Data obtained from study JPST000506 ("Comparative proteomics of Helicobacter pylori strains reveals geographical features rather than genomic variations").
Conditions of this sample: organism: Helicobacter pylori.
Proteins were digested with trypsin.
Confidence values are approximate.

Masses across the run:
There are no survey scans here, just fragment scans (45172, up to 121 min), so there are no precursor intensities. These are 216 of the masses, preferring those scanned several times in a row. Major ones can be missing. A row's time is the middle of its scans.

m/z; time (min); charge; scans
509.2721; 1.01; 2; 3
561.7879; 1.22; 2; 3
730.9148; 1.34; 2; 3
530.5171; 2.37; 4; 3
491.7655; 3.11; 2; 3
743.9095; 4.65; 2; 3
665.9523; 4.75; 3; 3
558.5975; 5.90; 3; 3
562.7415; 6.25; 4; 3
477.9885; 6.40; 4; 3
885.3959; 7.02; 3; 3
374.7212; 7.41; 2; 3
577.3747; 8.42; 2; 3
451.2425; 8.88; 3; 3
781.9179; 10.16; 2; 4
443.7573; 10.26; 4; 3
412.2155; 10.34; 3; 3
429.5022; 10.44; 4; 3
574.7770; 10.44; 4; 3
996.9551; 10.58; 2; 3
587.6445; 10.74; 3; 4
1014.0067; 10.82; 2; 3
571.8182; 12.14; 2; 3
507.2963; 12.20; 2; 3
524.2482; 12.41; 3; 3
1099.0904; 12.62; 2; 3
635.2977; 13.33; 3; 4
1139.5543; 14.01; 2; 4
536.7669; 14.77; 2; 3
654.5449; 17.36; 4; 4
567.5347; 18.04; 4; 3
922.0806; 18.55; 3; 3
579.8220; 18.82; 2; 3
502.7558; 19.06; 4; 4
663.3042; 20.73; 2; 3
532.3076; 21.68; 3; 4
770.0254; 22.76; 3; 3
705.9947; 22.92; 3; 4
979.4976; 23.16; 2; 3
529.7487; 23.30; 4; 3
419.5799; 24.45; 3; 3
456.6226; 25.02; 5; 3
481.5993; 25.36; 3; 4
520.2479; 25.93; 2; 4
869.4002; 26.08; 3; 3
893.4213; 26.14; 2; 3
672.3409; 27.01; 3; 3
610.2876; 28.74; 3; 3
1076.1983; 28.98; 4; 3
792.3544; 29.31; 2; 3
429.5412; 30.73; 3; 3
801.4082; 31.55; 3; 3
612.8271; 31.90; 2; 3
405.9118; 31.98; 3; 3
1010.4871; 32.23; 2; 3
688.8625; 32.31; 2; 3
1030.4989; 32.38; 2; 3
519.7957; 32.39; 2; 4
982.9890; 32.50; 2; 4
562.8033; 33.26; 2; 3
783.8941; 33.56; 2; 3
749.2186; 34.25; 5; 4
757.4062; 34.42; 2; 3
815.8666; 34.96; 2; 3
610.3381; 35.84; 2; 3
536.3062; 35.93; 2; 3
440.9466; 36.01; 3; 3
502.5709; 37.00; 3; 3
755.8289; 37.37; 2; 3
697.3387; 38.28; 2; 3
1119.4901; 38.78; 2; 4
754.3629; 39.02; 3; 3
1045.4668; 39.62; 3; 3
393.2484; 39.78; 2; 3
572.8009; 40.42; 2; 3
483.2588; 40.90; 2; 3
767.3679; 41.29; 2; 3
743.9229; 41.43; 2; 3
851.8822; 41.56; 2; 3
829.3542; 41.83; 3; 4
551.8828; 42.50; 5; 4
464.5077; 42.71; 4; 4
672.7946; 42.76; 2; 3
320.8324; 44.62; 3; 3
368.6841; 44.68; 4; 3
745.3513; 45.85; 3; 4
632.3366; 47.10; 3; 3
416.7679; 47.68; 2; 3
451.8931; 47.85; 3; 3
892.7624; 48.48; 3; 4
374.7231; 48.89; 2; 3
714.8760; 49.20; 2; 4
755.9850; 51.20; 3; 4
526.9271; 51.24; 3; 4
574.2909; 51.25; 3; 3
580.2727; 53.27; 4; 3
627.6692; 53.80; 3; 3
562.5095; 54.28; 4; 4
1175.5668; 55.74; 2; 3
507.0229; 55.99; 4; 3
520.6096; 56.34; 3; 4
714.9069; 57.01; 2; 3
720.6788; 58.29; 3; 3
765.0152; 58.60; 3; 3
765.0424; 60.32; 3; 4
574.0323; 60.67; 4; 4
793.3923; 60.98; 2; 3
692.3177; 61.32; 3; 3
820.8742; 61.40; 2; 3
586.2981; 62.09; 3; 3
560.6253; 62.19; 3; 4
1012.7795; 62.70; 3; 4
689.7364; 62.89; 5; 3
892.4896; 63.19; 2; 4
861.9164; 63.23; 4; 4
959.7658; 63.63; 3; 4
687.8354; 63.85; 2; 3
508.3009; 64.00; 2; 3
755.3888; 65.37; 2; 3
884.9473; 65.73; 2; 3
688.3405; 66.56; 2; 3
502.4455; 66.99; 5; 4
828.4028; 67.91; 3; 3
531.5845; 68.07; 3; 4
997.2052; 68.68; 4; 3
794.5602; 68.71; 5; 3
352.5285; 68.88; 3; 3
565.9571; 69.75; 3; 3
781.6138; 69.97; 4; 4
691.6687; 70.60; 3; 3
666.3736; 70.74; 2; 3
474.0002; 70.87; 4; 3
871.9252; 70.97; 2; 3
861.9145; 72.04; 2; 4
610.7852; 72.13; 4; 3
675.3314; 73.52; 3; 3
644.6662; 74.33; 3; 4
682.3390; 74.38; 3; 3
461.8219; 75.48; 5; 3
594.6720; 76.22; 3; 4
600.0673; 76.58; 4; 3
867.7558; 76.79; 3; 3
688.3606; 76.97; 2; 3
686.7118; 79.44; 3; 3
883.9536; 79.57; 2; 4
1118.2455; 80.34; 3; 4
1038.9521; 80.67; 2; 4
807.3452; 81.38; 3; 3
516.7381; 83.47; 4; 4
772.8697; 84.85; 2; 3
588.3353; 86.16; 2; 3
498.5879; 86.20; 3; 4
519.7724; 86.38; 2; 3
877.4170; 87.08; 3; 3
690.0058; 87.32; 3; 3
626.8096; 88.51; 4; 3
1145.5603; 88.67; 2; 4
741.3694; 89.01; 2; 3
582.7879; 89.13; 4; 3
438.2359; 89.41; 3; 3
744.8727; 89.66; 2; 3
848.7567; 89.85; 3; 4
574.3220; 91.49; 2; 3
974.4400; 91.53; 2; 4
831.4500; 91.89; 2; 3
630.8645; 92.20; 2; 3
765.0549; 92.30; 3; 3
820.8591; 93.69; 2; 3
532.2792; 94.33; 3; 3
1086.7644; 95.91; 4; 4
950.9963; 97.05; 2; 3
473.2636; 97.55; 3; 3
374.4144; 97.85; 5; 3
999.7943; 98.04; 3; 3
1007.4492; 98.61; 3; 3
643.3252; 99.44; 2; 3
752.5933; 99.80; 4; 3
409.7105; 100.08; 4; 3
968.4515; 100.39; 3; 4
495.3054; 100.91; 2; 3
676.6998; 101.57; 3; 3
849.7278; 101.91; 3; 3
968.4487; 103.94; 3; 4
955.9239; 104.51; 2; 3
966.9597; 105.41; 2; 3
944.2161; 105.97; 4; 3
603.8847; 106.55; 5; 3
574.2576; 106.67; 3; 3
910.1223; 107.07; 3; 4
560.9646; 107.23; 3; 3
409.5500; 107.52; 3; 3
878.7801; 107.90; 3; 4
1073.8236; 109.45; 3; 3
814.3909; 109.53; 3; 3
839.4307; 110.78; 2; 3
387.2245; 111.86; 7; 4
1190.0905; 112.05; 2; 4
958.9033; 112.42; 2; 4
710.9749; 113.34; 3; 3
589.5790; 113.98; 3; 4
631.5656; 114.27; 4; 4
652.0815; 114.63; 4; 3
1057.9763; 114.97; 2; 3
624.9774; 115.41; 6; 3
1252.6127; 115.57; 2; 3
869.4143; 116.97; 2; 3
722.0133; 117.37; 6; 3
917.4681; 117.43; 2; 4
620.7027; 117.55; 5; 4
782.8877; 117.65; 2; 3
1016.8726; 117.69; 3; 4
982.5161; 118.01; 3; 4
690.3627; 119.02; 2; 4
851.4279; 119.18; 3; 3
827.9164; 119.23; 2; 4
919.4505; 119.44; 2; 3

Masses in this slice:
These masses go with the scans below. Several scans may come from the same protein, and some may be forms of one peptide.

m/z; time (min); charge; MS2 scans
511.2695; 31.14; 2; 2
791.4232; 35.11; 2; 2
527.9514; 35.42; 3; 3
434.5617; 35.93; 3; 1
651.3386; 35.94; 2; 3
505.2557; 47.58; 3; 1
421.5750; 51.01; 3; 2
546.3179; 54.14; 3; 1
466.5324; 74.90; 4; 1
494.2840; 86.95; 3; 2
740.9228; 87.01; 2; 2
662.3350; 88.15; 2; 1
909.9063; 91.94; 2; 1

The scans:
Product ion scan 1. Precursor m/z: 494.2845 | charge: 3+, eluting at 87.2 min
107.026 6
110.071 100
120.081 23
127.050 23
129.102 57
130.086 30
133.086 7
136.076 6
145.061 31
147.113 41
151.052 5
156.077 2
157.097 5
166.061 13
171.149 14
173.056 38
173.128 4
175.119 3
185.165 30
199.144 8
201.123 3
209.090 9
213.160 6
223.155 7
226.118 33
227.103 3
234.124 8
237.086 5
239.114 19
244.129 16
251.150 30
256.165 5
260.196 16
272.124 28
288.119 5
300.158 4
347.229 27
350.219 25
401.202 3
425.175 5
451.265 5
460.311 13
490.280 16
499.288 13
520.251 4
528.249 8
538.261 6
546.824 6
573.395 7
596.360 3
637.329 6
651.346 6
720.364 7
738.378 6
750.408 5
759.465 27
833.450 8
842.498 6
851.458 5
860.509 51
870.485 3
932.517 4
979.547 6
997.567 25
Peptide: DGVVIHTGEILSLK, probability 0.99
From: Translation initiation factor IF-2 (infB, P55972)
Labelled peaks: 147.11 y1, 260.20 y2, 347.23 y3, 460.31 y4, 573.40 y5, 759.47 y7, 860.51 y8, 997.57 y9, 499.29 y9++, 173.06 b2, 272.12 b3, 129.10 y1-H2O, 130.09 y1-NH3, 842.50 y8-H2O, 490.28 y9-H2O++, 546.82 y10-H2O++, 596.36 y11-H2O++, 145.06 a2, 244.13 a3, 157.10 GV internal, 171.15 VV-CO internal, 173.13 LS-CO internal, 185.17 VI-CO internal, 199.14 VV internal, 201.12 LS internal, 213.16 VI internal, 223.16 IH-CO internal, 239.11 HT internal, 251.15 IH internal, 256.17 GVV internal, 288.12 TGE internal, 300.16 GEI internal, 350.22 VIH internal, 401.20 TGEI internal, 425.18 HTGE internal, 451.27 VIHT internal, 110.07 imm. H

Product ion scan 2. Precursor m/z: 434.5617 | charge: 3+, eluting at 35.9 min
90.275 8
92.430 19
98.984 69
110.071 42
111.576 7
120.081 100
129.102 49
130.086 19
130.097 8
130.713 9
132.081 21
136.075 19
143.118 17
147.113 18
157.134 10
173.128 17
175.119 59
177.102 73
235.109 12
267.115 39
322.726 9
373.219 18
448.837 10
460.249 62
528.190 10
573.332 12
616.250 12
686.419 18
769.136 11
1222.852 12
Peptide: DSDNLALISPTR, probability 0.90
From: Methionine--tRNA ligase (metG, P56127)
Labelled peaks: 175.12 y1, 373.22 y3, 460.25 y4, 573.33 y5, 686.42 y6, 616.25 b6, 528.19 b5-NH3

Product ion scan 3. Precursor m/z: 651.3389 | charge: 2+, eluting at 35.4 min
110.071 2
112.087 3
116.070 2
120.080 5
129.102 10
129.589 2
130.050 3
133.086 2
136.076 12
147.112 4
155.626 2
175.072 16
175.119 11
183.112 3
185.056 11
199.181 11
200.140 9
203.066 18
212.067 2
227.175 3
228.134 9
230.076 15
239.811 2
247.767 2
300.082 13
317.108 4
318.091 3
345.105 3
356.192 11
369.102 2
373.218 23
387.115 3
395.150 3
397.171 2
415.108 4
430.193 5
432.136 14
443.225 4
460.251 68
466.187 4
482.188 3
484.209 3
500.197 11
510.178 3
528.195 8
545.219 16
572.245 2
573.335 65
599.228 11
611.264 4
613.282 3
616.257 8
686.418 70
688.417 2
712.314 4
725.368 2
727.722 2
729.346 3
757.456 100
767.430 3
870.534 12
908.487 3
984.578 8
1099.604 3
Same neutral mass as scan 2, in a different charge state. Shared peaks include scan 2's b6, y1, y3, y4, y5 and y6.
Peptide: DSDNLALISPTR, probability 0.99
From: Methionine--tRNA ligase (metG, P56127)
Labelled peaks: 175.12 y1, 373.22 y3, 460.25 y4, 573.34 y5, 686.42 y6, 757.46 y7, 870.53 y8, 984.58 y9, 1099.60 y10, 203.07 b2, 318.09 b3, 432.14 b4, 545.22 b5, 616.26 b6, 729.35 b7, 356.19 y3-NH3, 443.23 y4-NH3, 185.06 b2-H2O, 300.08 b3-H2O, 415.11 b4-NH3, 528.20 b5-NH3, 599.23 b6-NH3, 712.31 b7-NH3, 175.07 a2, 199.18 LI-CO internal, 200.14 NL-CO internal, 227.18 LI internal, 228.13 NL internal, 230.08 DN internal, 317.11 SDN internal, 430.19 SDNL internal, 112.09 imm. R-NH3

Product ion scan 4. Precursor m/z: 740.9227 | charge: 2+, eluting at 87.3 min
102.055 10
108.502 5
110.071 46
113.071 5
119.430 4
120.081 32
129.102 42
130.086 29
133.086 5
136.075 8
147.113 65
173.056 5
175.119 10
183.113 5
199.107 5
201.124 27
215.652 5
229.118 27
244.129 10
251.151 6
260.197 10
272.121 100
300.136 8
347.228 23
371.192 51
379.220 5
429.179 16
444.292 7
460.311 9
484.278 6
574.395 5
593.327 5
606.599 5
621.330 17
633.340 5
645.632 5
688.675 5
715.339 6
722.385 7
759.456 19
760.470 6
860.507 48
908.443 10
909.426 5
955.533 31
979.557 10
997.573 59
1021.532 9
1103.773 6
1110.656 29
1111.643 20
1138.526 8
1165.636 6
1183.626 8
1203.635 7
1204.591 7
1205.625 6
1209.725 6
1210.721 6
The same neutral mass as scan 1, in a different charge state and at about the same time. Recurring here: that scan's b3, y1, y2, y3, y4, y7, y8 and y9.
Peptide: DGVVIHTGEILSLK, probability 0.99
From: Translation initiation factor IF-2 (infB, P55972)
Labelled peaks: 147.11 y1, 260.20 y2, 347.23 y3, 460.31 y4, 759.46 y7, 860.51 y8, 997.57 y9, 1110.66 y10, 1209.73 y11, 173.06 b2, 272.12 b3, 371.19 b4, 484.28 b5, 621.33 b6, 722.39 b7, 908.44 b9, 1021.53 b10, 129.10 y1-H2O, 130.09 y1-NH3, 979.56 y9-H2O, 1203.64 b12-H2O, 244.13 a3, 183.11 LS-H2O internal, 201.12 LS internal, 251.15 IH internal, 102.06 imm. E, 110.07 imm. H, 1210.72 y11 isotope

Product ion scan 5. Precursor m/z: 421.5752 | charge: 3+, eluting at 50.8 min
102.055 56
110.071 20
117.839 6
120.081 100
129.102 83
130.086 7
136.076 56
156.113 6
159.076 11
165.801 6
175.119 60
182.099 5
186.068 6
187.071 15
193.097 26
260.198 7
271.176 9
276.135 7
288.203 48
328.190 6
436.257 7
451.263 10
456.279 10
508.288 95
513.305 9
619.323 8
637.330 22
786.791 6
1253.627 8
Peptide: LKVDLGEGYLR, probability 0.98
From: a variant or close relative of Methionine--tRNA ligase (metG, P56127)
Labelled peaks: 175.12 y1, 288.20 y2, 451.26 y3, 508.29 y4, 637.33 y5, 456.28 b4, 271.18 y2-NH3, 619.32 y5-H2O, 159.08 GE-CO internal, 187.07 GE internal, 328.19 VDL internal, 102.06 imm. E, 136.08 imm. Y

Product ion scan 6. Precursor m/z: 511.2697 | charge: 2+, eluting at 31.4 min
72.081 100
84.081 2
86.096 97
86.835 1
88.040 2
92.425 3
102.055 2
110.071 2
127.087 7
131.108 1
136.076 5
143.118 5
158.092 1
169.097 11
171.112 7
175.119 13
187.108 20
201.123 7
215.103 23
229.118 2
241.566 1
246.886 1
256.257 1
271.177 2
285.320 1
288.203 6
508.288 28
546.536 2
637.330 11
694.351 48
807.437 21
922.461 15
Against scan 5, this peptide measures about 241.18 Da lighter. Recurring here: that scan's y1, y2, y4 and y5. Moved by the same mass: scan 5's b4 to 215.10 (b2 here).
Peptide: VDLGEGYLR, probability 0.99
From: a variant or close relative of Methionine--tRNA ligase (metG, P56127)
Labelled peaks: 175.12 y1, 288.20 y2, 508.29 y4, 637.33 y5, 694.35 y6, 807.44 y7, 922.46 y8, 215.10 b2, 158.09 y1-NH3, 271.18 y2-NH3, 187.11 a2, 143.12 LG-CO internal, 171.11 LG internal, 201.12 DL-CO internal, 229.12 DL internal, 72.08 imm. V, 86.10 imm. L/I, 88.04 imm. D, 102.06 imm. E, 136.08 imm. Y

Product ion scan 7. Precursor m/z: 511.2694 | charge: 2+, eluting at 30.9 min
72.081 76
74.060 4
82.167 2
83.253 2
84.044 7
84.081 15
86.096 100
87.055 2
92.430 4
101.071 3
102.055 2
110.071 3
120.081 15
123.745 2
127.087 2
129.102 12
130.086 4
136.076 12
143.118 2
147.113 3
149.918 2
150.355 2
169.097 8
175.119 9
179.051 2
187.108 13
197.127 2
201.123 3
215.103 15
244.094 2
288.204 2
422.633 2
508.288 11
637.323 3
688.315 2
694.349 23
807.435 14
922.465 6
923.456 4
Same precursor as scan 6. Recurring here: scan 6's b2, y1, y2, y4, y5, y6, y7 and y8.
Peptide: VDLGEGYLR, probability 0.99
From: a variant or close relative of Methionine--tRNA ligase (metG, P56127)
Labelled peaks: 175.12 y1, 288.20 y2, 508.29 y4, 637.32 y5, 694.35 y6, 807.44 y7, 922.47 y8, 215.10 b2, 187.11 a2, 244.09 GEG internal, 72.08 imm. V, 84.04 imm. E-H2O, 86.10 imm. L/I, 102.06 imm. E, 136.08 imm. Y

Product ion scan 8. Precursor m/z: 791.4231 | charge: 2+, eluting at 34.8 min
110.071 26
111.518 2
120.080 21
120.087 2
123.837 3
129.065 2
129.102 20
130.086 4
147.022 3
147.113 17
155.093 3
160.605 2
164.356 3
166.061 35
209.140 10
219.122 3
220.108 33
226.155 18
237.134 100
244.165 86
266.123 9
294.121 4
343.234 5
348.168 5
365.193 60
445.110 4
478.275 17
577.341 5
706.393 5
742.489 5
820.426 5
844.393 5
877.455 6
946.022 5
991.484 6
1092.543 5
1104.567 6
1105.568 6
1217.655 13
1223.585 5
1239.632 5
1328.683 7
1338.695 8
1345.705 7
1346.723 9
Peptide: VHQILDNANSFVPK, probability 0.99
From: Methionine--tRNA ligase (metG, P56127)
Labelled peaks: 147.11 y1, 244.17 y2, 343.23 y3, 577.34 y5, 991.48 y9, 1104.57 y10, 1217.66 y11, 1345.71 y12, 237.13 b2, 365.19 b3, 478.28 b4, 706.39 b6, 820.43 b7, 1092.54 b10, 1338.70 b12, 129.10 y1-H2O, 130.09 y1-NH3, 226.16 y2-H2O, 1328.68 y12-NH3, 219.12 b2-H2O, 348.17 b3-NH3, 209.14 a2, 266.12 HQ internal, 110.07 imm. H, 120.08 imm. F, 1105.57 y10 isotope

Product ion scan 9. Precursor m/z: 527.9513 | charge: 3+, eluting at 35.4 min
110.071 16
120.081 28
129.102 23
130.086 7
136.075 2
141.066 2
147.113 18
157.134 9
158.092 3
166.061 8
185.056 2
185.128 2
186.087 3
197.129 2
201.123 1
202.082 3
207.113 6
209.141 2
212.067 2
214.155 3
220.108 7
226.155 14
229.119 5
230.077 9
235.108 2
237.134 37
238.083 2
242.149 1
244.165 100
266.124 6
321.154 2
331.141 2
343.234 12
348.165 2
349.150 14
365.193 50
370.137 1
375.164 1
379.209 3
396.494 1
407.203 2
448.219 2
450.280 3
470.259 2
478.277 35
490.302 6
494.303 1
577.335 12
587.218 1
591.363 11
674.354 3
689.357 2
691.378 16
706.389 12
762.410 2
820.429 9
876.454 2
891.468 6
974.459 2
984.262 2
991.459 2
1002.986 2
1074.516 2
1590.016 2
The same neutral mass as scan 8, in a different charge state. Shared peaks include scan 8's b3, b4, b6, b7, y1, y2, y3 and y5.
Peptide: VHQILDNANSFVPK, probability 0.99
From: Methionine--tRNA ligase (metG, P56127)
Labelled peaks: 147.11 y1, 244.17 y2, 343.23 y3, 490.30 y4, 577.34 y5, 691.38 y6, 762.41 y7, 876.45 y8, 237.13 b2, 365.19 b3, 478.28 b4, 591.36 b5, 706.39 b6, 820.43 b7, 891.47 b8, 129.10 y1-H2O, 130.09 y1-NH3, 226.16 y2-H2O, 674.35 y6-NH3, 974.46 y9-NH3, 348.17 b3-NH3, 689.36 b6-NH3, 209.14 a2, 450.28 a4, 158.09 NA-CO internal, 186.09 NA internal, 197.13 VP internal, 201.12 LD-CO internal, 202.08 NS internal, 207.11 SF-CO internal, 214.16 QI-CO internal, 229.12 LD internal, 230.08 DN internal, 235.11 SF internal, 242.15 QI internal, 266.12 HQ internal, 331.14 NSF-H2O internal, 349.15 NSF internal, 379.21 HQI internal, 448.22 NSFV internal, 470.26 QILD internal, 110.07 imm. H, 120.08 imm. F

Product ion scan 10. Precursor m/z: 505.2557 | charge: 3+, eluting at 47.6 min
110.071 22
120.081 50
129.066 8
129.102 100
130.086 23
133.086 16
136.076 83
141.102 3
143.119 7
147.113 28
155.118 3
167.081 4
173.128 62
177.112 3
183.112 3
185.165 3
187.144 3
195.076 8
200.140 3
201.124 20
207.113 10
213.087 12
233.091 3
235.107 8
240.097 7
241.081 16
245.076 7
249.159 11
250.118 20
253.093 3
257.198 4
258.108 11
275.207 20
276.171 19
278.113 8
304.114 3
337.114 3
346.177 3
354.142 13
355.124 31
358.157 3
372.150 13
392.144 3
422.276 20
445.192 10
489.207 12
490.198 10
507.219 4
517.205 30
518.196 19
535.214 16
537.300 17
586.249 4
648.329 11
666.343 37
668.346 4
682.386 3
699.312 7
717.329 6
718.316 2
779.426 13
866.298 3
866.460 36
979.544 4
Peptide: QENYISIEDFKK, probability 0.99
From: a variant or close relative of Methionine--tRNA ligase (metG, P56127)
Labelled peaks: 147.11 y1, 275.21 y2, 422.28 y3, 537.30 y4, 666.34 y5, 779.43 y6, 866.46 y7, 979.54 y8, 258.11 b2, 372.15 b3, 535.21 b4, 129.10 y1-H2O, 130.09 y1-NH3, 257.20 y2-H2O, 648.33 y5-H2O, 240.10 b2-H2O, 241.08 b2-NH3, 354.14 b3-H2O, 355.12 b3-NH3, 517.21 b4-H2O, 507.22 a4, 173.13 IS-CO internal, 183.11 IS-H2O internal, 201.12 IS internal, 245.08 ED internal, 250.12 NY-CO internal, 276.17 FK internal, 278.11 NY internal, 358.16 IED internal, 392.14 EDF internal, 445.19 SIED internal, 120.08 imm. F, 136.08 imm. Y

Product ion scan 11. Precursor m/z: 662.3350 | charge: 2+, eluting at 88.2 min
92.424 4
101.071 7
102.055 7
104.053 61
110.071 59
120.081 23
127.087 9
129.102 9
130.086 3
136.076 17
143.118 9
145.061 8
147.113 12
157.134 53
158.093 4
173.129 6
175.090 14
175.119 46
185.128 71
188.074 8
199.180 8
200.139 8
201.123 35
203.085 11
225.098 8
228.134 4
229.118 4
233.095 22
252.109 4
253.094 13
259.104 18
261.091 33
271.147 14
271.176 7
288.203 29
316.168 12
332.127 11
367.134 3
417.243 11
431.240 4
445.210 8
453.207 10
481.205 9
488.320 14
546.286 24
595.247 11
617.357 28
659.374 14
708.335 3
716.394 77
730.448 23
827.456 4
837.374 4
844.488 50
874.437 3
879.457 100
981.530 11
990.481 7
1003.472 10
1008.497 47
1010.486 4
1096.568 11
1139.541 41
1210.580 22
Peptide: IAMEYGIEELR, probability 0.50 or LAMEYGIEELR, probability 0.50
I/L variants: identical fragment masses.
From: Methionine--tRNA ligase (metG, P56127)
Labelled peaks (best match): 175.12 y1, 288.20 y2, 417.24 y3, 546.29 y4, 659.37 y5, 716.39 y6, 879.46 y7, 1008.50 y8, 1139.54 y9, 1210.58 y10, 185.13 b2, 316.17 b3, 445.21 b4, 158.09 y1-NH3, 271.18 y2-NH3, 990.48 y8-H2O, 157.13 a2, 175.09 AM-CO internal, 203.09 AM internal, 233.10 ME-CO internal, 261.09 ME internal, 332.13 AME internal, 102.06 imm. E, 104.05 imm. M, 136.08 imm. Y

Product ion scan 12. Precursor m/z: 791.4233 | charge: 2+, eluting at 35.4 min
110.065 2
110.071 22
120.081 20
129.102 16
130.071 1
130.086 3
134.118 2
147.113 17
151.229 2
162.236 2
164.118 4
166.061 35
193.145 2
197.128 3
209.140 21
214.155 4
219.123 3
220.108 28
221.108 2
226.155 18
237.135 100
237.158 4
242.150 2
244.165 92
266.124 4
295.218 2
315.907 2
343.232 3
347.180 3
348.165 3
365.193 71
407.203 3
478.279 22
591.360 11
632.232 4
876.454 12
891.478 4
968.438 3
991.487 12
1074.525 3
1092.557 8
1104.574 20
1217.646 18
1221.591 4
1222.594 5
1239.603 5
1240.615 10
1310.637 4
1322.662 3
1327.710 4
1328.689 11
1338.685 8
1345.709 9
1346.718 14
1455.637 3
Same neutral mass as scan 9, in a different charge state and at about the same time. The peaks in common include that scan's b3, b4, b5, b8, y1, y2, y3 and y8.
Peptide: VHQILDNANSFVPK, probability 0.99
From: Methionine--tRNA ligase (metG, P56127)
Labelled peaks: 147.11 y1, 244.17 y2, 343.23 y3, 876.45 y8, 991.49 y9, 1104.57 y10, 1217.65 y11, 1345.71 y12, 237.14 b2, 365.19 b3, 478.28 b4, 591.36 b5, 891.48 b8, 1092.56 b10, 1239.60 b11, 1338.69 b12, 129.10 y1-H2O, 130.09 y1-NH3, 226.16 y2-H2O, 1327.71 y12-H2O, 1328.69 y12-NH3, 219.12 b2-H2O, 347.18 b3-H2O, 348.17 b3-NH3, 1074.53 b10-H2O, 1221.59 b11-H2O, 1222.59 b11-NH3, 209.14 a2, 197.13 VP internal, 214.16 QI-CO internal, 242.15 QI internal, 266.12 HQ internal, 110.07 imm. H, 120.08 imm. F, 1346.72 y12 isotope

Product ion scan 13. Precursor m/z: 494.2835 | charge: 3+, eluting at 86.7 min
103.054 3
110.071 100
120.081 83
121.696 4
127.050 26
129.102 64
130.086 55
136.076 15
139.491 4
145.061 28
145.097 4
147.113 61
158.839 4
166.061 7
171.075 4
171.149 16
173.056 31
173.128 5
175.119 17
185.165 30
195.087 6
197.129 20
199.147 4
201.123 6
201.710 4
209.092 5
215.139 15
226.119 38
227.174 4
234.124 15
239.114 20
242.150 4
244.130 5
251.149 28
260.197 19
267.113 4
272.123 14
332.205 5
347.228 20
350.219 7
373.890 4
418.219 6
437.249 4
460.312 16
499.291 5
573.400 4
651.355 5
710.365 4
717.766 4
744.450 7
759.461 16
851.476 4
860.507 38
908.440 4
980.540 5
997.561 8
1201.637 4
Same neutral mass as scan 4, at another charge. The peaks in common include that scan's b9, y1, y2, y3, y4, y7, y8 and y9.
Peptide: DGVVIHTGEILSLK, probability 0.99
From: Translation initiation factor IF-2 (infB, P55972)
Labelled peaks: 147.11 y1, 260.20 y2, 347.23 y3, 460.31 y4, 573.40 y5, 759.46 y7, 860.51 y8, 997.56 y9, 499.29 y9++, 173.06 b2, 272.12 b3, 908.44 b9, 129.10 y1-H2O, 130.09 y1-NH3, 980.54 y9-NH3, 145.06 a2, 244.13 a3, 173.13 LS-CO internal, 201.12 LS internal, 227.17 IL internal, 239.11 HT internal, 251.15 IH internal, 350.22 VIH internal, 110.07 imm. H

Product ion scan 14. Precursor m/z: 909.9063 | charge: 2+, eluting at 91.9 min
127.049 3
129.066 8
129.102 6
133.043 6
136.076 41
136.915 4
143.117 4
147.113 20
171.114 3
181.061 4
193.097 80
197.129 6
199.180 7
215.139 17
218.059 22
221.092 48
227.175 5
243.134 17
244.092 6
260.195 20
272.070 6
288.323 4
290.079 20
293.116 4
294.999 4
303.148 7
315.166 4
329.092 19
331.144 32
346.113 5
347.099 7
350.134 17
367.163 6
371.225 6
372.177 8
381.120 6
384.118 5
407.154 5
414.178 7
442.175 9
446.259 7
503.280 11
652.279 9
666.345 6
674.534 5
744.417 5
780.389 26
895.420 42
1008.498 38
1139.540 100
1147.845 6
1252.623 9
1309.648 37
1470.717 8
Peptide: GYEC(cam)GIMLDNYNEIK, probability 0.99
From: Translation initiation factor IF-2 (infB, P55972)
Labelled peaks: 147.11 y1, 260.20 y2, 503.28 y4, 666.35 y5, 780.39 y6, 895.42 y7, 1008.50 y8, 1139.54 y9, 1252.62 y10, 1309.65 y11, 221.09 b2, 350.13 b3, 129.10 y1-H2O, 371.23 y3-H2O, 193.10 a2, 143.12 GI-CO internal, 171.11 GI internal, 215.14 EI-CO internal, 218.06 C(cam)G internal, 243.13 EI internal, 244.09 NE internal, 272.07 EC(cam)-H2O internal, 290.08 EC(cam) internal, 329.09 EC(cam)G-H2O internal, 331.14 C(cam)GI internal, 347.10 EC(cam)G internal, 407.15 YNE internal, 133.04 imm. C(cam), 136.08 imm. Y

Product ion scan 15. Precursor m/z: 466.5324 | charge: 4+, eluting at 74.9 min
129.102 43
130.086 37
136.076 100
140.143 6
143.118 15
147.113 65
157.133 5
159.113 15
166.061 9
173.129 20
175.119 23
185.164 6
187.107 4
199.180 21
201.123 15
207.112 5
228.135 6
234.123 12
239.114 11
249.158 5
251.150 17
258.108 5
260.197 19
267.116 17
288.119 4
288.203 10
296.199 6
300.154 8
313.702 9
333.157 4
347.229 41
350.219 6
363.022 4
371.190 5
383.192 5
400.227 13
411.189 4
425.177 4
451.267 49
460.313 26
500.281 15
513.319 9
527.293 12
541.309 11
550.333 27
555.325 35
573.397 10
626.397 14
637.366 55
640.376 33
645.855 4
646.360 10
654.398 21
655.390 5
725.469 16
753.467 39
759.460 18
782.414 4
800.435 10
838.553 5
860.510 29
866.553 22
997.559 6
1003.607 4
Compared with scan 1, the neutral mass is about 382.27 Da heavier. Shared peaks include scan 1's y1, y2, y3, y4, y5, y7, y8 and y9. Moved by the same mass: that scan's b2 to 555.33 (b5 here), b3 to 654.40 (b6 here).
Peptide: LIRDGVVIHTGEILSLK, probability 0.99
From: Translation initiation factor IF-2 (infB, P55972)
Labelled peaks: 147.11 y1, 260.20 y2, 347.23 y3, 460.31 y4, 573.40 y5, 759.46 y7, 860.51 y8, 997.56 y9, 555.33 b5, 654.40 b6, 753.47 b7, 866.55 b8, 1003.61 b9, 129.10 y1-H2O, 130.09 y1-NH3, 637.37 b6-NH3, 199.18 a2, 626.40 a6, 725.47 a7, 838.55 a8, 173.13 LS-CO internal, 201.12 LS internal, 239.11 HT internal, 251.15 IH internal, 288.12 TGE internal, 300.15 GEI internal, 350.22 VIH internal, 371.19 DGVV internal, 425.18 HTGE internal, 451.27 VIHT internal

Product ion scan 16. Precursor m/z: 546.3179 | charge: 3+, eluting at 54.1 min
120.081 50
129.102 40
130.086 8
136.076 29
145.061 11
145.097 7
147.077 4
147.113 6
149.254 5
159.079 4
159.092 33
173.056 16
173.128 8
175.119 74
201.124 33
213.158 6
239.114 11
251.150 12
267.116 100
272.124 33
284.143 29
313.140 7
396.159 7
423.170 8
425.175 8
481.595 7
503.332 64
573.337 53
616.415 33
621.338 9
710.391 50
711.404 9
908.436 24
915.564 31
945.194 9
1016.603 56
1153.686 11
Relative to scan 1, this peptide measures about 156.10 Da heavier. Recurring here: scan 1's b2 and b3. Moved by the same mass: scan 1's y3 to 503.33 (y4 here), y4 to 616.42 (y5 here), y7 to 915.56 (y8 here), y8 to 1016.60 (y9 here).
Peptide: DGVVIHTGEILSLKR, probability 0.99
From: Translation initiation factor IF-2 (infB, P55972)
Labelled peaks: 175.12 y1, 503.33 y4, 616.42 y5, 915.56 y8, 1016.60 y9, 173.06 b2, 272.12 b3, 621.34 b6, 908.44 b9, 145.06 a2, 425.18 HTGE internal

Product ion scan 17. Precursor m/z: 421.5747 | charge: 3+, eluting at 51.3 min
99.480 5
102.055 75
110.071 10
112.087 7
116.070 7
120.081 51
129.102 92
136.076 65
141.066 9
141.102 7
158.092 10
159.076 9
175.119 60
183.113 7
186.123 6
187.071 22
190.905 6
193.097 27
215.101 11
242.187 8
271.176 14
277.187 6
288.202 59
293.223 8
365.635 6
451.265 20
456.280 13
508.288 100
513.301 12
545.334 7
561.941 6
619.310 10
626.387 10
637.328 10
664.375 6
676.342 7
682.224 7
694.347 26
Same precursor as scan 5. The peaks in common include that scan's b4, y1, y2, y3, y4 and y5.
Peptide: LKVDLGEGYLR, probability 0.98
From: a variant or close relative of Methionine--tRNA ligase (metG, P56127)
Labelled peaks: 175.12 y1, 288.20 y2, 451.27 y3, 508.29 y4, 637.33 y5, 694.35 y6, 242.19 b2, 456.28 b4, 626.39 b6, 158.09 y1-NH3, 271.18 y2-NH3, 676.34 y6-H2O, 159.08 GE-CO internal, 187.07 GE internal, 215.10 VD internal, 102.06 imm. E, 112.09 imm. R-NH3, 136.08 imm. Y

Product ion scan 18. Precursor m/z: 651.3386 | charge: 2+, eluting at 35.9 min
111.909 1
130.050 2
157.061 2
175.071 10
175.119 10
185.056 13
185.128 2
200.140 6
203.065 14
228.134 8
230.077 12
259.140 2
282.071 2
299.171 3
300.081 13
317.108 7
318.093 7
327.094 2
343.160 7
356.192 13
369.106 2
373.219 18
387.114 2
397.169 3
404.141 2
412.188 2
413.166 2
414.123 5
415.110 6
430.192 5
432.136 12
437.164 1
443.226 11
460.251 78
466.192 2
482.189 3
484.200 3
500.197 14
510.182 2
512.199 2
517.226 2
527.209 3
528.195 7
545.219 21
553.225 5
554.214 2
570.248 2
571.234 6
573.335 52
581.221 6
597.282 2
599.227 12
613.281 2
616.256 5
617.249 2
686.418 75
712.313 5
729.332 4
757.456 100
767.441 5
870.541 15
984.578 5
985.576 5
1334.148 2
The same precursor as scan 3. Shared peaks include that scan's y1, y3, y4, y5, y6, y7, y8 and y9.
Peptide: DSDNLALISPTR, probability 0.99
From: Methionine--tRNA ligase (metG, P56127)
Labelled peaks: 175.12 y1, 373.22 y3, 460.25 y4, 573.34 y5, 686.42 y6, 757.46 y7, 870.54 y8, 984.58 y9, 203.07 b2, 318.09 b3, 432.14 b4, 545.22 b5, 616.26 b6, 259.14 y2-NH3, 356.19 y3-NH3, 443.23 y4-NH3, 185.06 b2-H2O, 300.08 b3-H2O, 414.12 b4-H2O, 415.11 b4-NH3, 527.21 b5-H2O, 528.20 b5-NH3, 599.23 b6-NH3, 712.31 b7-NH3, 175.07 a2, 404.14 a4, 517.23 a5, 185.13 LA internal, 200.14 NL-CO internal, 228.13 NL internal, 230.08 DN internal, 299.17 NLA internal, 317.11 SDN internal, 343.16 DNL internal, 430.19 SDNL internal, 985.58 y9 isotope

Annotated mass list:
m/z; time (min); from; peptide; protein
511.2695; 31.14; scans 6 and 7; VDLGEGYLR; a variant or close relative of metG
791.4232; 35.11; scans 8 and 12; VHQILDNANSFVPK; metG
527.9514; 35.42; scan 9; VHQILDNANSFVPK; metG
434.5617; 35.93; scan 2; DSDNLALISPTR; metG
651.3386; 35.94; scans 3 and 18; DSDNLALISPTR; metG
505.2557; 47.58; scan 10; QENYISIEDFKK; a variant or close relative of metG
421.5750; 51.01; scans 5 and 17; LKVDLGEGYLR; a variant or close relative of metG
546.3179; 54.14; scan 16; DGVVIHTGEILSLKR; infB
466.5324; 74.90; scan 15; LIRDGVVIHTGEILSLK; infB
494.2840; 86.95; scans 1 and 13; DGVVIHTGEILSLK; infB
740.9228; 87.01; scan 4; DGVVIHTGEILSLK; infB
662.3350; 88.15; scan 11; IAMEYGIEELR (I or L uncertain); metG
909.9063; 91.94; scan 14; GYEC(cam)GIMLDNYNEIK; infB

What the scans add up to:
- Scans 1, 4, 13, 14, 15 and 16: 4 peptides of Translation initiation factor IF-2 (infB, P55972). These scans cover residues 885-902 and 913-927 of its 944 residues.
- Scans 2, 3, 5, 6, 7, 8, 9, 10, 11, 12, 17 and 18: 6 peptides of Methionine--tRNA ligase (metG, P56127) or of its close relatives.